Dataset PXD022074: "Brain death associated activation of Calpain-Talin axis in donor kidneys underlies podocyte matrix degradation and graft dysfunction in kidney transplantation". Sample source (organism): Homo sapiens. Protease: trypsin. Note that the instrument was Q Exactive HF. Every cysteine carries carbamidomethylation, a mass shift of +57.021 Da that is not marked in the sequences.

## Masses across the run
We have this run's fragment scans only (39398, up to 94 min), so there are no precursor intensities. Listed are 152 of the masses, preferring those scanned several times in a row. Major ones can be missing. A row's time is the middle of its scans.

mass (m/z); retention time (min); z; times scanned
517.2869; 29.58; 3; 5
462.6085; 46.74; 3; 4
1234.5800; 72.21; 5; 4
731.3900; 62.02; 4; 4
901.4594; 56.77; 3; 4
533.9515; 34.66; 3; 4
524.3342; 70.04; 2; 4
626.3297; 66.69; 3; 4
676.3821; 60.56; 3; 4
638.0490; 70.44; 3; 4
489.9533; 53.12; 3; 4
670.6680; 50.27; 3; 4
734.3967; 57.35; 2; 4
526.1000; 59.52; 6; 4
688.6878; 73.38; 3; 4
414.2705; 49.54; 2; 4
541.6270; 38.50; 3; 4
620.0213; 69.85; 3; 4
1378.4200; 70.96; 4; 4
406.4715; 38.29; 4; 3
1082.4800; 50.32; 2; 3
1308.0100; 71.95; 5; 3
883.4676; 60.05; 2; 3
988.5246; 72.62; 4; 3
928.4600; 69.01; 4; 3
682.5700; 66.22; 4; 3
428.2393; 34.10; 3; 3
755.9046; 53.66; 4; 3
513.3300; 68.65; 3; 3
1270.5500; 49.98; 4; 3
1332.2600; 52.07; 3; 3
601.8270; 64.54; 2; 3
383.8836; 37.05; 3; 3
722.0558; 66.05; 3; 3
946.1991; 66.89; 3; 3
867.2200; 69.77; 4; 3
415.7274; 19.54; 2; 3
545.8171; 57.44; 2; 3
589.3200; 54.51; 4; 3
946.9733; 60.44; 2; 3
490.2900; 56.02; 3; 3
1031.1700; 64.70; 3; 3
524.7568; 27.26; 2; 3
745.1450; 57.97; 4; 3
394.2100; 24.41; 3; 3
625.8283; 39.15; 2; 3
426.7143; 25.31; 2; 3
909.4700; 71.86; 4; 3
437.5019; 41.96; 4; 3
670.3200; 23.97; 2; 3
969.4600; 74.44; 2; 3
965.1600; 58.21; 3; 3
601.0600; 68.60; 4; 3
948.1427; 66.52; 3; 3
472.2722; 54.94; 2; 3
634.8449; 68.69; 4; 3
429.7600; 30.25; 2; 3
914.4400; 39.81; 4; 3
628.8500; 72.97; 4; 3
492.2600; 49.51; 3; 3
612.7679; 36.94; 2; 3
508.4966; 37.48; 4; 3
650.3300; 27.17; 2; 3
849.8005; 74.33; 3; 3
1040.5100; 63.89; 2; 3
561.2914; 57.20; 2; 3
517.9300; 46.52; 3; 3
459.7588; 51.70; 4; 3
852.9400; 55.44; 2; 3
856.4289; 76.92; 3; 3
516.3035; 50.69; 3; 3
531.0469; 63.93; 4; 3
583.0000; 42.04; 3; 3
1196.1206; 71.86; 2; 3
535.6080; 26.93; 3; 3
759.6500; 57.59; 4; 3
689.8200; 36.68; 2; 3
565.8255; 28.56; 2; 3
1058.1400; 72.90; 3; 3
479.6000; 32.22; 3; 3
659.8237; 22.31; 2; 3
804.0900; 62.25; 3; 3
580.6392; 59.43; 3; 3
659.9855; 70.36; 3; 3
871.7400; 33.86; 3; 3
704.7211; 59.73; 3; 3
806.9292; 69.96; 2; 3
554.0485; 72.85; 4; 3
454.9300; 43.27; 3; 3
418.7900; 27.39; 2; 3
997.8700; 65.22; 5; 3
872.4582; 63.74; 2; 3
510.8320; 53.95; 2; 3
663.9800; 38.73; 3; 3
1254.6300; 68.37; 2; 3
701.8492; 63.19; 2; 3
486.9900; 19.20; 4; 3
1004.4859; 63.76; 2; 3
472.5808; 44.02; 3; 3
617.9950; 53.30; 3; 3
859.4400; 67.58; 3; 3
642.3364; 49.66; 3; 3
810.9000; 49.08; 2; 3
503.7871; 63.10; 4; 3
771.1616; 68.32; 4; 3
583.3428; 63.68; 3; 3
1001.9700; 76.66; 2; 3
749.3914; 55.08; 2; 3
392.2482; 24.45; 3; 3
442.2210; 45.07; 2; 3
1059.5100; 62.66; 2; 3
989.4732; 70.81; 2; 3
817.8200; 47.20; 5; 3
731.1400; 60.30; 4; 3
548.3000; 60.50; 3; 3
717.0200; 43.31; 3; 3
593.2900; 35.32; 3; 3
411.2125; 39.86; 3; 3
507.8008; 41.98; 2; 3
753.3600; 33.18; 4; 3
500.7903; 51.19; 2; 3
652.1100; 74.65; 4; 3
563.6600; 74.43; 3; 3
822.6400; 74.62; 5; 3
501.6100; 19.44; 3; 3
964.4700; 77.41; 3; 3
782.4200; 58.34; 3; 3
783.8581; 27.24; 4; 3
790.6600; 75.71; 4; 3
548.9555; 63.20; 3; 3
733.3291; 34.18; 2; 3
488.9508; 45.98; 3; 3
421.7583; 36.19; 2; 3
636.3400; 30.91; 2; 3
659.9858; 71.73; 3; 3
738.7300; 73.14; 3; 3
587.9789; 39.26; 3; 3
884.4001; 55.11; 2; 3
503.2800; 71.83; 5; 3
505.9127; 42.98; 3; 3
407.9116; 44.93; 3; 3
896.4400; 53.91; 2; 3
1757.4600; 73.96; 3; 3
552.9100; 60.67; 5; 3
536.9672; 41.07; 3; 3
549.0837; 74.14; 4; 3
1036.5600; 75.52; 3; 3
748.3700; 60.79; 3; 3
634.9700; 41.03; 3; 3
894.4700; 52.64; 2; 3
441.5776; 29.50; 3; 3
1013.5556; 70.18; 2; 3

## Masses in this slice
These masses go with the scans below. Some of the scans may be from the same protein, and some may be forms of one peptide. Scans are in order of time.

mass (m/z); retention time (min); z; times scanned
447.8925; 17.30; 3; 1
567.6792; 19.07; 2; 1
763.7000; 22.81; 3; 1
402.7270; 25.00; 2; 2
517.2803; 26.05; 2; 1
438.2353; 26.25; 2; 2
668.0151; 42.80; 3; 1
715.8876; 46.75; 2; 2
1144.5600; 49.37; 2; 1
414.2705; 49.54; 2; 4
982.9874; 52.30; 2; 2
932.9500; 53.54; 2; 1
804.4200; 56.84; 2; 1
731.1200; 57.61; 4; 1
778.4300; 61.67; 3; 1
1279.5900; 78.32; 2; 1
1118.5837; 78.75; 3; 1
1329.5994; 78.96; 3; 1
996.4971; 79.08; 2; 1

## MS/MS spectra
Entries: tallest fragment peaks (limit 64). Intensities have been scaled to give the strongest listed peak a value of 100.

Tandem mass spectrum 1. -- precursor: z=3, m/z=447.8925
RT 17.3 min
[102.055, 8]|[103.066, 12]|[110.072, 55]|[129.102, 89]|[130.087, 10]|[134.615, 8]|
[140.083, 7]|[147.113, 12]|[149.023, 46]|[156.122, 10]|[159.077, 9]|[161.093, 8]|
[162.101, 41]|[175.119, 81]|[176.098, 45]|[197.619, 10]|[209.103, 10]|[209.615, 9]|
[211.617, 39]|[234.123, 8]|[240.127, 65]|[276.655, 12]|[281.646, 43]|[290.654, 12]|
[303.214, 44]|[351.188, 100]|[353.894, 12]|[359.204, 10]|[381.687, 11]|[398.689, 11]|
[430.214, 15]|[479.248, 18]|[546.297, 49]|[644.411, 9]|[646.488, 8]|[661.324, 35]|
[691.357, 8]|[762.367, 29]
Sequences that fit:
1. RGHAGTTDNEKR - 0.99
Protein: Myosin light chain kinase, smooth muscle (MYLK, Q15746)
Ions assigned:
- imm(E), 102.055
- imm(H), 110.072
- internal GT, 159.077
- y1, 175.119
- b3²⁺, 176.098
- internal HA, 209.103
- b4²⁺, 211.617
- b5²⁺, 240.127
- b6-H2O²⁺, 281.646
- b6²⁺, 290.654
- y2, 303.214
- b3, 351.188
- y6²⁺, 381.687
- b8²⁺, 398.689
- b5, 479.248
- y4, 546.297
- y5, 661.324
- y6, 762.367

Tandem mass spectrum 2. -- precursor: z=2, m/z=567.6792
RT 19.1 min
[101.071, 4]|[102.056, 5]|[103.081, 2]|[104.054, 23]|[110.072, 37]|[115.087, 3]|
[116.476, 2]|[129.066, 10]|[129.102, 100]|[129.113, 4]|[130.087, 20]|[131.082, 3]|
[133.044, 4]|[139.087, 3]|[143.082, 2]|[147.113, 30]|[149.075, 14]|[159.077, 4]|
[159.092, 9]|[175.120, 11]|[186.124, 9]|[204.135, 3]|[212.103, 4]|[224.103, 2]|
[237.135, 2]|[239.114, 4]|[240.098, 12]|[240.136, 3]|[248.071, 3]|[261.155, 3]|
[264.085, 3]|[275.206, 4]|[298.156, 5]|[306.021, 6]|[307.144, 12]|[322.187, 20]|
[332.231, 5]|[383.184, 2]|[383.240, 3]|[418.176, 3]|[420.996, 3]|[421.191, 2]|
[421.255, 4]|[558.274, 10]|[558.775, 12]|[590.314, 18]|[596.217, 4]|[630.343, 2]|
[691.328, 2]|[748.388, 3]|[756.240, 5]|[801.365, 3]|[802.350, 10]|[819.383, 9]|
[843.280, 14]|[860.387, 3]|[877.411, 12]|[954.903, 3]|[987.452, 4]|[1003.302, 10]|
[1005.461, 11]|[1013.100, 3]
Sequences that fit:
1. MCSCCECK - 0.99
Protein: Collagen alpha-1(VI) chain (COL6A1, P12109)
Ions assigned:
- imm(E), 102.056
- imm(M), 104.054
- y1-H2O, 129.102
- y1-NH3, 130.087
- imm(C(cam)), 133.044
- y1, 147.113
- a2, 264.085
- y2, 307.144
- y3-H2O, 418.176
- y4, 596.217
- y5, 756.240
- y6, 843.280
- y7, 1003.302

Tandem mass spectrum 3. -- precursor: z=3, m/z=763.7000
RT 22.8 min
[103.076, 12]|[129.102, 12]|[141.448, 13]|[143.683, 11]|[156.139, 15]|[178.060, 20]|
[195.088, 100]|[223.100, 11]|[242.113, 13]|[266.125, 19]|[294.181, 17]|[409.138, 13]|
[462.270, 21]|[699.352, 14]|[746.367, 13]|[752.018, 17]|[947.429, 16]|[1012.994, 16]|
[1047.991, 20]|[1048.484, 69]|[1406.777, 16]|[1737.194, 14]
Sequences that fit:
1. GHAGTTDNEKRSESQGTAPAFK - 0.60
Protein: Myosin light chain kinase, smooth muscle (MYLK, Q15746), if the peptide is right
Ions assigned:
- y1-H2O, 129.102
- b2, 195.088
- b3, 266.125
- y2, 294.181
- y4, 462.270

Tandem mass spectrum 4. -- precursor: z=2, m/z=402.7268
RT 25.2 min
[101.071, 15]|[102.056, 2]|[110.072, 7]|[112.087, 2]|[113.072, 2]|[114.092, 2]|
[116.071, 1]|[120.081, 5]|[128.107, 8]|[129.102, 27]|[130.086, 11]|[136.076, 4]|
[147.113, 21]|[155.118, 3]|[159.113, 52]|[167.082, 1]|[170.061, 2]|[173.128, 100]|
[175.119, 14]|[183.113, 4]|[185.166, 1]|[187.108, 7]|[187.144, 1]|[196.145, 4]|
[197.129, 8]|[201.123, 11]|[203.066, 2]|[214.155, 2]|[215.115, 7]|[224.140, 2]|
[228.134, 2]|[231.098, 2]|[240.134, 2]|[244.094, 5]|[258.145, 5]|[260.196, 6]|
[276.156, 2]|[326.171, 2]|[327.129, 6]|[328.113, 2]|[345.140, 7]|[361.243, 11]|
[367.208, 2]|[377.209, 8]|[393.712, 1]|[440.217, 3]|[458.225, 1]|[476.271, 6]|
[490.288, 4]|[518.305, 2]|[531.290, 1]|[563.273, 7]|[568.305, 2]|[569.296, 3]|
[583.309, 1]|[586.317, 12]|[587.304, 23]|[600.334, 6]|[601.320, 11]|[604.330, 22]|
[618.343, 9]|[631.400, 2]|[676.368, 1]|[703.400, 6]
Sequences that fit:
1. TVQDTLK - 0.99
Protein: WASH complex subunit 5 (WASHC5, Q12768)
Ions assigned:
- imm(Q), 101.071
- y1-H2O, 129.102
- y1-NH3, 130.086
- y1, 147.113
- a2, 173.128
- b2-H2O, 183.113
- b2, 201.123
- internal VQ, 228.134
- internal QD, 244.094
- y2, 260.196
- internal QDT-H2O, 327.129
- internal QDT, 345.140
- y3, 361.243
- internal QDTL, 458.225
- y4, 476.271
- y5-H2O, 586.317
- y5-NH3, 587.304
- y5, 604.330
- y6, 703.400

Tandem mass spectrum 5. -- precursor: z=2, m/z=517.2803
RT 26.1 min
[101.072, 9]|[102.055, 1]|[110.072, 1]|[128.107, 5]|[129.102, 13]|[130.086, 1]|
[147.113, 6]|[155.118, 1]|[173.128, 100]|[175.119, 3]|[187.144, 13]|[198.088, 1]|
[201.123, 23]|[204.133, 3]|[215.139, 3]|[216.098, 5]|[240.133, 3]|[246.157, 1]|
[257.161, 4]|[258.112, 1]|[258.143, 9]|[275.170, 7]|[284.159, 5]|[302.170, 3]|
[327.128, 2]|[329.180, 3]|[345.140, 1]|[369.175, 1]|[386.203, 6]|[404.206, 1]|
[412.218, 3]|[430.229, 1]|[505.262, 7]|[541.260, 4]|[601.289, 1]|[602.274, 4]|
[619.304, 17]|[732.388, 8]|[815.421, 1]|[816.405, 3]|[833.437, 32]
Sequences that fit:
1. TVTINTEQK - 0.99
Protein: Myosin light chain kinase, smooth muscle (MYLK, Q15746)
Ions assigned:
- imm(Q), 101.072
- imm(E), 102.055
- y1-H2O, 129.102
- y1-NH3, 130.086
- y1, 147.113
- a2, 173.128
- internal TI-CO, 187.144
- internal NT-H2O, 198.088
- b2, 201.123
- internal TI, 215.139
- internal NT, 216.098
- y2-H2O, 257.161
- y2-NH3, 258.143
- y2, 275.170
- b3-H2O, 284.159
- b3, 302.170
- internal NTE-H2O, 327.128
- internal TIN, 329.180
- internal NTE, 345.140
- y3-H2O, 386.203
- y3, 404.206
- internal TINT, 430.229
- y4, 505.262
- y5-H2O, 601.289
- y5-NH3, 602.274
- y5, 619.304
- y6, 732.388
- y7-H2O, 815.421
- y7-NH3, 816.405
- y7, 833.437

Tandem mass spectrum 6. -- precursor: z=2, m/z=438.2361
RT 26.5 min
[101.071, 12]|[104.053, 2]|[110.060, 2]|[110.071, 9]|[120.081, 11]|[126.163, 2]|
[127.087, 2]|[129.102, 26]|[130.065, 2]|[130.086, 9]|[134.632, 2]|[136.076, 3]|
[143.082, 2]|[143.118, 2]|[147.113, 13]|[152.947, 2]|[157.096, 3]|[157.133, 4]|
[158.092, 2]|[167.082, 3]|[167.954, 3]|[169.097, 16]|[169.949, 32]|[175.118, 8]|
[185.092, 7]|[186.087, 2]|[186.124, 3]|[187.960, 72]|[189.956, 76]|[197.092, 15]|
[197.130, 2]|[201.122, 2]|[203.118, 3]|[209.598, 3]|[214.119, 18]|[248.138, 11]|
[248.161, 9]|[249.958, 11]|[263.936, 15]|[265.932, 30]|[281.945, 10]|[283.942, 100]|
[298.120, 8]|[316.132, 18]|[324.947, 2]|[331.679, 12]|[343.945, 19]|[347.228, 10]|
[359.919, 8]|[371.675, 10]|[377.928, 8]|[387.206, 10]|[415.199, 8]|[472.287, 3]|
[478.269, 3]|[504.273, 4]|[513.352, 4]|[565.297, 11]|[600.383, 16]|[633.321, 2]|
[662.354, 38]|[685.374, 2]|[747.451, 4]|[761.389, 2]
Sequences that fit:
1. VNPSMVTK - 0.99
Protein: WASH complex subunit 5 (WASHC5, Q12768)
Ions assigned:
- imm(M), 104.053
- y1-H2O, 129.102
- y1-NH3, 130.086
- y1, 147.113
- a2, 186.124
- b2-NH3, 197.092
- b2, 214.119
- y2, 248.161
- y6²⁺, 331.679
- y3, 347.228
- y4, 478.269
- y5, 565.297
- y6, 662.354

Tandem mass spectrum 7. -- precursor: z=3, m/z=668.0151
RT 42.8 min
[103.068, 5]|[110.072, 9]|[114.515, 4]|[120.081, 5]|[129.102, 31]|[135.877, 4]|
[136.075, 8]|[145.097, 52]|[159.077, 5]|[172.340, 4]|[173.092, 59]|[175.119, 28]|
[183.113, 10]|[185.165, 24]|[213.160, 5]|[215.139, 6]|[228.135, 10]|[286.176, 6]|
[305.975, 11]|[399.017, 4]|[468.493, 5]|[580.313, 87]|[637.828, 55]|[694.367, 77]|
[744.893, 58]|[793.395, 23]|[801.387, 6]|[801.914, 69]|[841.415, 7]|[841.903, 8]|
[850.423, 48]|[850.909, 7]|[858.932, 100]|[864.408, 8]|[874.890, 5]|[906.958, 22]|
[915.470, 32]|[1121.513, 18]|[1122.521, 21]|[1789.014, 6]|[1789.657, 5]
Sequences that fit:
1. TALNNTLDLSNVREQASR - 0.90
Protein: WASH complex subunit 5 (WASHC5, Q12768)
Ions assigned:
- a2, 145.097
- internal AS, 159.077
- b2, 173.092
- y1, 175.119
- internal TL, 215.139
- internal LN, 228.135
- b3, 286.176
- y10²⁺, 580.313
- y11²⁺, 637.828
- y12²⁺, 694.367
- y13²⁺, 744.893
- y14-NH3²⁺, 793.395
- y14²⁺, 801.914
- y15-NH3²⁺, 850.423
- y15²⁺, 858.932
- y16-NH3²⁺, 906.958
- y16²⁺, 915.470

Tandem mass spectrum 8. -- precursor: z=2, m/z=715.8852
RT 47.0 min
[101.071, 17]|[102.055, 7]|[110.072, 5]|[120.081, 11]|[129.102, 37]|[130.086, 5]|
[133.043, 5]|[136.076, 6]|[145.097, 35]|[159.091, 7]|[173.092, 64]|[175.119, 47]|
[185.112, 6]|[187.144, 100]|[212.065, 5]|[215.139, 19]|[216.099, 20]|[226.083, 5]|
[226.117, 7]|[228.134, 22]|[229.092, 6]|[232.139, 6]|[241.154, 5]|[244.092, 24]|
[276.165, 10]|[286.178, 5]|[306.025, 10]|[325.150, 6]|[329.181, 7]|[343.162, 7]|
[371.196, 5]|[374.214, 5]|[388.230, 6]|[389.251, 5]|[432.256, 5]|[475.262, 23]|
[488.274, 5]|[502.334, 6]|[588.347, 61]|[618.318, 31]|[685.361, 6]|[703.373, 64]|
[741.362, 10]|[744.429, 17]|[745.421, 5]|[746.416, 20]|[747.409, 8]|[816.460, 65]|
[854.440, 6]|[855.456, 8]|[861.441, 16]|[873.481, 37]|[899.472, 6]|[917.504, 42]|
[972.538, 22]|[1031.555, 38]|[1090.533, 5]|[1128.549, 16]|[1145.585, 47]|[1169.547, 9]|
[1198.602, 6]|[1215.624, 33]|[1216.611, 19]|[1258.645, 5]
Against scan 7, this peptide measures about 571.27 Da lighter. The peaks in common include scan 7's b2, b3 and y1.
Sequences that fit:
1. TALNNTLDLSNVR - 0.99
Protein: WASH complex subunit 5 (WASHC5, Q12768)
Ions assigned:
- a2, 145.097
- b2, 173.092
- y1, 175.119
- internal TL-CO, 187.144
- internal TL, 215.139
- internal NT, 216.099
- internal LN, 228.134
- internal NN, 229.092
- b3, 286.178
- internal NTL, 329.181
- y3, 388.230
- y4, 475.262
- y5, 588.347
- y6-H2O, 685.361
- y6, 703.373
- y7, 816.460
- y8, 917.504
- y9, 1031.555
- y10, 1145.585

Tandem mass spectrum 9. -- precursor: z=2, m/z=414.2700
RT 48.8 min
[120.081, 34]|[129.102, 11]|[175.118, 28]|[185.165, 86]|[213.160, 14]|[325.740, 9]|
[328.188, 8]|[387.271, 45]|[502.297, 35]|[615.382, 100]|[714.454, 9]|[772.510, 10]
Sequences that fit:
1. LVIDVIR - 0.95
Protein: Structural maintenance of chromosomes protein 1A (SMC1A, Q14683)
Ions assigned:
- y1, 175.118
- a2, 185.165
- b2, 213.160
- internal VID, 328.188
- y3, 387.271
- y4, 502.297
- y5, 615.382
- y6, 714.454

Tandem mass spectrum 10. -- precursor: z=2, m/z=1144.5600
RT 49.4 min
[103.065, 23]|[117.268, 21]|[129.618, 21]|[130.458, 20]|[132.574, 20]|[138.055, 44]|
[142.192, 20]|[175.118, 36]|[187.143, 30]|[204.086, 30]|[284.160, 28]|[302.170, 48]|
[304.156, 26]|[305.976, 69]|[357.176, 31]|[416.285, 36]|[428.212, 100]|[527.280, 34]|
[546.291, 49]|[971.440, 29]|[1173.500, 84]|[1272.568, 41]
Sequences that fit:
1. TVTINTEQKVSDFYDIEER isolated at M+1 - 0.85
Protein: Myosin light chain kinase, smooth muscle (MYLK, Q15746)
Ions assigned:
- y1, 175.118
- b3-H2O, 284.160
- b3, 302.170
- y2, 304.156
- y4, 546.291
- y7, 971.440
- y9, 1173.500
- y10, 1272.568

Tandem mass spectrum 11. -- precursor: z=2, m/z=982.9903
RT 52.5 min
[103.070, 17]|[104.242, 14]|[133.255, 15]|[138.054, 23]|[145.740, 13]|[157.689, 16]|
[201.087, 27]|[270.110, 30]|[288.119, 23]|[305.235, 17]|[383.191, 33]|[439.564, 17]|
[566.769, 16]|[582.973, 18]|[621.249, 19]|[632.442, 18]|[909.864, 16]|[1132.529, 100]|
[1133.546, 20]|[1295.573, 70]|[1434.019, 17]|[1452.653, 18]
Sequences that fit:
1. AESLIGVYPEQGDCVISK - 0.60
Protein: Structural maintenance of chromosomes protein 1A (SMC1A, Q14683), if the peptide is right
Ions assigned:
- b2, 201.087
- b3-H2O, 270.110
- b3, 288.119
- b4-H2O, 383.191
- y10²⁺, 566.769
- y10, 1132.529

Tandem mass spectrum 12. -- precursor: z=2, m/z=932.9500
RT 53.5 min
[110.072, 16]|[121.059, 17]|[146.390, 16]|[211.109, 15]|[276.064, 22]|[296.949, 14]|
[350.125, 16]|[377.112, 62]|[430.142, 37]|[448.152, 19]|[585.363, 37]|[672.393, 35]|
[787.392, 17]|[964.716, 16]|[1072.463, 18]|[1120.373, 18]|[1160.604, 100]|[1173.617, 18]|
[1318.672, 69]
Sequences that fit:
1. CDTAVGTPDYISPEVLK - 0.90
Protein: Rho-associated protein kinase 2 (ROCK2, O75116) (or a close relative)
Ions assigned:
- b2, 276.064
- b3, 377.112
- b4-H2O, 430.142
- b4, 448.152
- y5, 585.363
- y6, 672.393
- y10, 1160.604
- y12, 1318.672

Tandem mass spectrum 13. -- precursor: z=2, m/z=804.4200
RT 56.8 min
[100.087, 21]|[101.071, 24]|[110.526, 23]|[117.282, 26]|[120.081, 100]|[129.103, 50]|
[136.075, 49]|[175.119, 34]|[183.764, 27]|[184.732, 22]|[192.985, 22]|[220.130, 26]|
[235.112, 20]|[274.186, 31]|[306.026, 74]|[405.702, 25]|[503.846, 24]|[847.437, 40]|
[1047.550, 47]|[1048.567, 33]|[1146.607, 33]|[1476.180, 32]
Sequences that fit: unassigned

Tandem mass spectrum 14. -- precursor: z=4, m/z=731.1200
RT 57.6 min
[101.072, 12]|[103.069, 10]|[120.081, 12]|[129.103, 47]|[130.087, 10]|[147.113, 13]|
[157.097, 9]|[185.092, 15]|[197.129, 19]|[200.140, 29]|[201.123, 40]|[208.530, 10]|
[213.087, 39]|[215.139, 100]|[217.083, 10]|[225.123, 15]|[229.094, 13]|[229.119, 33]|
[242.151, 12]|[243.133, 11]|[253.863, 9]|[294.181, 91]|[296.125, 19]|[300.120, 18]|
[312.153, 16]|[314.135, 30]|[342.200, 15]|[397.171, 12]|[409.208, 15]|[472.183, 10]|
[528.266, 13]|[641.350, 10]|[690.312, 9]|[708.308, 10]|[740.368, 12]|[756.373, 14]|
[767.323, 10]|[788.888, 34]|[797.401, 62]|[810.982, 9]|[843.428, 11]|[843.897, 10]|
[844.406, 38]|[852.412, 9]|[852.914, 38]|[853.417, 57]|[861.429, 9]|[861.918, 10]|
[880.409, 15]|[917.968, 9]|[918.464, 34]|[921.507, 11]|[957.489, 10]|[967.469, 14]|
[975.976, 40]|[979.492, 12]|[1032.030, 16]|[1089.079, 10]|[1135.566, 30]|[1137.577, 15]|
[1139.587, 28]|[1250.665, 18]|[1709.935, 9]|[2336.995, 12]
Sequences that fit: no reliable match

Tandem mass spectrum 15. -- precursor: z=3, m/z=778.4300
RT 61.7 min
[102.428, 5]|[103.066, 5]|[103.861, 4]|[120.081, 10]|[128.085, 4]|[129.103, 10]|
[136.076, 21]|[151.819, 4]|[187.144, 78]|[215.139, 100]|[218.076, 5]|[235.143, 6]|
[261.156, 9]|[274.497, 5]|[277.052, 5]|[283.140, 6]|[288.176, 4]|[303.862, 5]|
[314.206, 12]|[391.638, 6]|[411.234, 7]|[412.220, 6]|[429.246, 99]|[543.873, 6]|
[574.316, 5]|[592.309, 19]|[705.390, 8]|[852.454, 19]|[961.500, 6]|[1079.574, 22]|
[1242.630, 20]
Sequences that fit:
1. TIVPGGLADRDGRLQTGDHILK isolated at M+1 - 0.60
Protein: InaD-like protein (PATJ, Q8NI35), if the peptide is right
Ions assigned:
- y1-H2O, 129.103
- y3²⁺, 187.144
- b2, 215.139
- b3, 314.206
- y18²⁺, 961.500

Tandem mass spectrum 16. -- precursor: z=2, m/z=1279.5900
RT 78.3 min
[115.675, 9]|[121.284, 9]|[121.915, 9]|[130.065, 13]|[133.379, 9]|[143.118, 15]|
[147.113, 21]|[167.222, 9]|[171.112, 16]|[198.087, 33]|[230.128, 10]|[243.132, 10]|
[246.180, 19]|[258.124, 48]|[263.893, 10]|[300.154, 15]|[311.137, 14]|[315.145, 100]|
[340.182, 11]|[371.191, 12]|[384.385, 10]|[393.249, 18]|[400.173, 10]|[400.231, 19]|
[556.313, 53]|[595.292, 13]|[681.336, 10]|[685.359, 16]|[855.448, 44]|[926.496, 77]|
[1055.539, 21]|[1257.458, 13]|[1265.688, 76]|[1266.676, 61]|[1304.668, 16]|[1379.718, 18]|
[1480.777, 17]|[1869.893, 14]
Sequences that fit: unassigned

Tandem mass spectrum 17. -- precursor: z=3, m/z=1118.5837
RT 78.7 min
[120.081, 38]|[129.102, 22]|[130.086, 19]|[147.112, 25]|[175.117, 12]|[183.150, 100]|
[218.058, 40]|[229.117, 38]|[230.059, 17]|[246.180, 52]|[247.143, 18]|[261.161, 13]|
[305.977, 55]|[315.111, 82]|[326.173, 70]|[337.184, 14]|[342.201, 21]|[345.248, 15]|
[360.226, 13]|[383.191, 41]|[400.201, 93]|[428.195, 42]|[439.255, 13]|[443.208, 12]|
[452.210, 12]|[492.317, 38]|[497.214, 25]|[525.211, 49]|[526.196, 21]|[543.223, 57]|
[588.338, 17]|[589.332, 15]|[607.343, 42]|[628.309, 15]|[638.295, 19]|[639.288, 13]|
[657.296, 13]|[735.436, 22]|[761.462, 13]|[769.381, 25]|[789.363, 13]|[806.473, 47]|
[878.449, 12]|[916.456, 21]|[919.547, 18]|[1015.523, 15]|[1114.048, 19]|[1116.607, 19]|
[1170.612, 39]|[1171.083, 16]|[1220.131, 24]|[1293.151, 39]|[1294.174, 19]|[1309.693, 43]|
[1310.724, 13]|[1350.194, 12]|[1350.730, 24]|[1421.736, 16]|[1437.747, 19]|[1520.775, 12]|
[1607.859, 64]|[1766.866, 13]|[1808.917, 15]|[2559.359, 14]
Sequences that fit:
1. CGPIDLLFVLDSSESIGLQNFEIAKDFVVK - 0.99
Protein: Collagen alpha-1(VI) chain (COL6A1, P12109)
Ions assigned:
- imm(F), 120.081
- y1-H2O, 129.102
- y1-NH3, 130.086
- y1, 147.112
- b2, 218.058
- internal ID, 229.117
- y2, 246.180
- internal FV, 247.143
- internal LF, 261.161
- b3, 315.111
- internal IDL, 342.201
- y3, 345.248
- internal LFV, 360.226
- internal GPID, 383.191
- a4, 400.201
- b4, 428.195
- internal PIDL, 439.255
- y4, 492.317
- b5-H2O, 525.211
- b5, 543.223
- y5-H2O, 589.332
- y5, 607.343
- b6-H2O, 638.295
- y6, 735.436
- b7, 769.381
- y7, 806.473
- b8, 916.456
- y8, 919.547
- b9, 1015.523
- y11, 1309.693
- y14, 1607.859

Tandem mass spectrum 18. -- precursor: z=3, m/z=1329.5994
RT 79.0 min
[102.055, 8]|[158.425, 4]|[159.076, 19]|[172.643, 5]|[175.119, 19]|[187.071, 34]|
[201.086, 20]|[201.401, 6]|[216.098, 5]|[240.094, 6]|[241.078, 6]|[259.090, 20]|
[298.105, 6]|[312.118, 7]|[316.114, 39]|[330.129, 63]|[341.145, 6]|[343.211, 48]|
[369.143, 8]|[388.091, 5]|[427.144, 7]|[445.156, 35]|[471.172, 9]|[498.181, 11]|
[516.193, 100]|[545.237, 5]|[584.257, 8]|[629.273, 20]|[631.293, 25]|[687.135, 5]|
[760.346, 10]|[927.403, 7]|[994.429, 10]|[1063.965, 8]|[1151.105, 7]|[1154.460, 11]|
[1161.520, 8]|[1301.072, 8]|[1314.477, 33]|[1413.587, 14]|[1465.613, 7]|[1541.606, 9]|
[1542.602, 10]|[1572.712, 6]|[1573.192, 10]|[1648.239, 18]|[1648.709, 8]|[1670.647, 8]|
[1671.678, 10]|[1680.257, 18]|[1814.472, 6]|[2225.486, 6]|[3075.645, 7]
Sequences that fit:
1. DAEEAISQTIDTIVDM(ox)IKNNVEQVCCSFECQPAR - 0.90
Protein: Collagen alpha-1(VI) chain (COL6A1, P12109)
Ions assigned:
- imm(E), 102.055
- a2, 159.076
- y1, 175.119
- b2, 187.071
- internal AE, 201.086
- internal SQ, 216.098
- internal EE, 259.090
- b3-H2O, 298.105
- internal AEE-H2O, 312.118
- b3, 316.114
- internal AEE, 330.129
- y3, 343.211
- b4-H2O, 427.144
- b4, 445.156
- b5-H2O, 498.181
- b5, 516.193
- b6, 629.273
- y5, 631.293
- y6, 760.346
- b9-H2O, 927.403
- y8, 994.429
- y9, 1154.460
- y10, 1314.477
- y11, 1413.587
- y12, 1541.606
- y12 iso1, 1542.602
- y13, 1670.647

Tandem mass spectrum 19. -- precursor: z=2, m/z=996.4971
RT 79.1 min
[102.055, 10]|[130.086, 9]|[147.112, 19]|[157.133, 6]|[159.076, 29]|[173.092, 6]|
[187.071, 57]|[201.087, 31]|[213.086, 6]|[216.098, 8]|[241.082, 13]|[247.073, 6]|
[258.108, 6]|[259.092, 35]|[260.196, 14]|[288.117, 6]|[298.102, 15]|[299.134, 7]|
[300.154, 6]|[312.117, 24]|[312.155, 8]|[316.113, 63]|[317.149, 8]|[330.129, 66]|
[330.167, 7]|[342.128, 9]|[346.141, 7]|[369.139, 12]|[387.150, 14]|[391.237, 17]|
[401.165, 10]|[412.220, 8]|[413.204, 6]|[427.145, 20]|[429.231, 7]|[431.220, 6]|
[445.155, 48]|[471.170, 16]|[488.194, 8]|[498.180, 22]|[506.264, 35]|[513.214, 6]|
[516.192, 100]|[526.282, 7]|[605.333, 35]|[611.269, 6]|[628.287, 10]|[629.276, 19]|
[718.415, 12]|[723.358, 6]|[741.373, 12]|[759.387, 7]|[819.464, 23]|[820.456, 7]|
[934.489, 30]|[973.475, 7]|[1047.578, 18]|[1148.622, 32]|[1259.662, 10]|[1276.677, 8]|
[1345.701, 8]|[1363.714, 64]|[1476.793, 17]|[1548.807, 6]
Relative to scan 18, the neutral mass is about 1994.80 Da lighter. Shared peaks include that scan's b2, b3, b4, b5 and b6.
Sequences that fit:
1. DAEEAISQTIDTIVDMIK - 0.99
Protein: Collagen alpha-1(VI) chain (COL6A1, P12109)
Ions assigned:
- imm(E), 102.055
- y1-NH3, 130.086
- y1, 147.112
- a2, 159.076
- internal AE-CO, 173.092
- b2, 187.071
- internal AE, 201.087
- internal SQ, 216.098
- internal EE-H2O, 241.082
- internal DM, 247.073
- internal EE, 259.092
- y2, 260.196
- a3, 288.117
- b3-H2O, 298.102
- internal AEE-H2O, 312.117
- internal TID-H2O, 312.155
- b3, 316.113
- internal AEE, 330.129
- internal TID, 330.167
- internal VDM, 346.141
- y3, 391.237
- internal AEEA, 401.165
- b4-H2O, 427.145
- internal DTIV, 429.231
- b4, 445.155
- a5, 488.194
- b5-H2O, 498.180
- y4, 506.264
- b5, 516.192
- y5, 605.333
- b6-H2O, 611.269
- b6, 629.276
- y6, 718.415
- y7, 819.464
- y8, 934.489
- y9, 1047.578
- y10, 1148.622
- y11-NH3, 1259.662
- y11, 1276.677
- y12-H2O, 1345.701
- y12, 1363.714
- y13, 1476.793

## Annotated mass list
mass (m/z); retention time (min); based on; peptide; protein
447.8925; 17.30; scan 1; RGHAGTTDNEKR; MYLK
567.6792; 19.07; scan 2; MCSCCECK; COL6A1
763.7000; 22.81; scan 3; GHAGTTDNEKRSESQGTAPAFK (uncertain); MYLK, if the peptide is right
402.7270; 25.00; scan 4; TVQDTLK; WASHC5
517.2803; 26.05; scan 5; TVTINTEQK; MYLK
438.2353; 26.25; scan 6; VNPSMVTK; WASHC5
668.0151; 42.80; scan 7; TALNNTLDLSNVREQASR; WASHC5
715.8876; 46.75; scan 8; TALNNTLDLSNVR; WASHC5
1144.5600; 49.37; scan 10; TVTINTEQKVSDFYDIEER isolated at M+1; MYLK
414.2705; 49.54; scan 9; LVIDVIR; SMC1A
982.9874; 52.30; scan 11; AESLIGVYPEQGDCVISK (uncertain); SMC1A, if the peptide is right
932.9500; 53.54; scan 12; CDTAVGTPDYISPEVLK; ROCK2 (or a close relative)
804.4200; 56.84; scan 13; unknown; -
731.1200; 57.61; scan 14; unknown; -
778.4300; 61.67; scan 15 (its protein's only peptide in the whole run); TIVPGGLADRDGRLQTGDHILK isolated at M+1 (uncertain); PATJ, if the peptide is right (rests on one peptide)
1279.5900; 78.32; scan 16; unknown; -
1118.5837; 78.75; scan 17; CGPIDLLFVLDSSESIGLQNFEIAKDFVVK; COL6A1
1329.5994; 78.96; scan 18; DAEEAISQTIDTIVDM(ox)IKNNVEQVCCSFECQPAR; COL6A1
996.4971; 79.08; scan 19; DAEEAISQTIDTIVDMIK; COL6A1

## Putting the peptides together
- Scans 1, 5 and 10: 3 peptides of Myosin light chain kinase, smooth muscle (MYLK, Q15746). These scans cover residues 1079-1090 and 1451-1469 of its 1914 residues. Scan 3 may belong here too.
- Scans 2, 17, 18 and 19: 4 peptides of Collagen alpha-1(VI) chain (COL6A1, P12109). These scans cover residues 223-256 and 603-640 of its 1028 residues.
- Scans 4, 6, 7 and 8: 4 peptides of WASH complex subunit 5 (WASHC5, Q12768). These scans cover residues 312-329, 574-581 and 904-910 of its 1159 residues.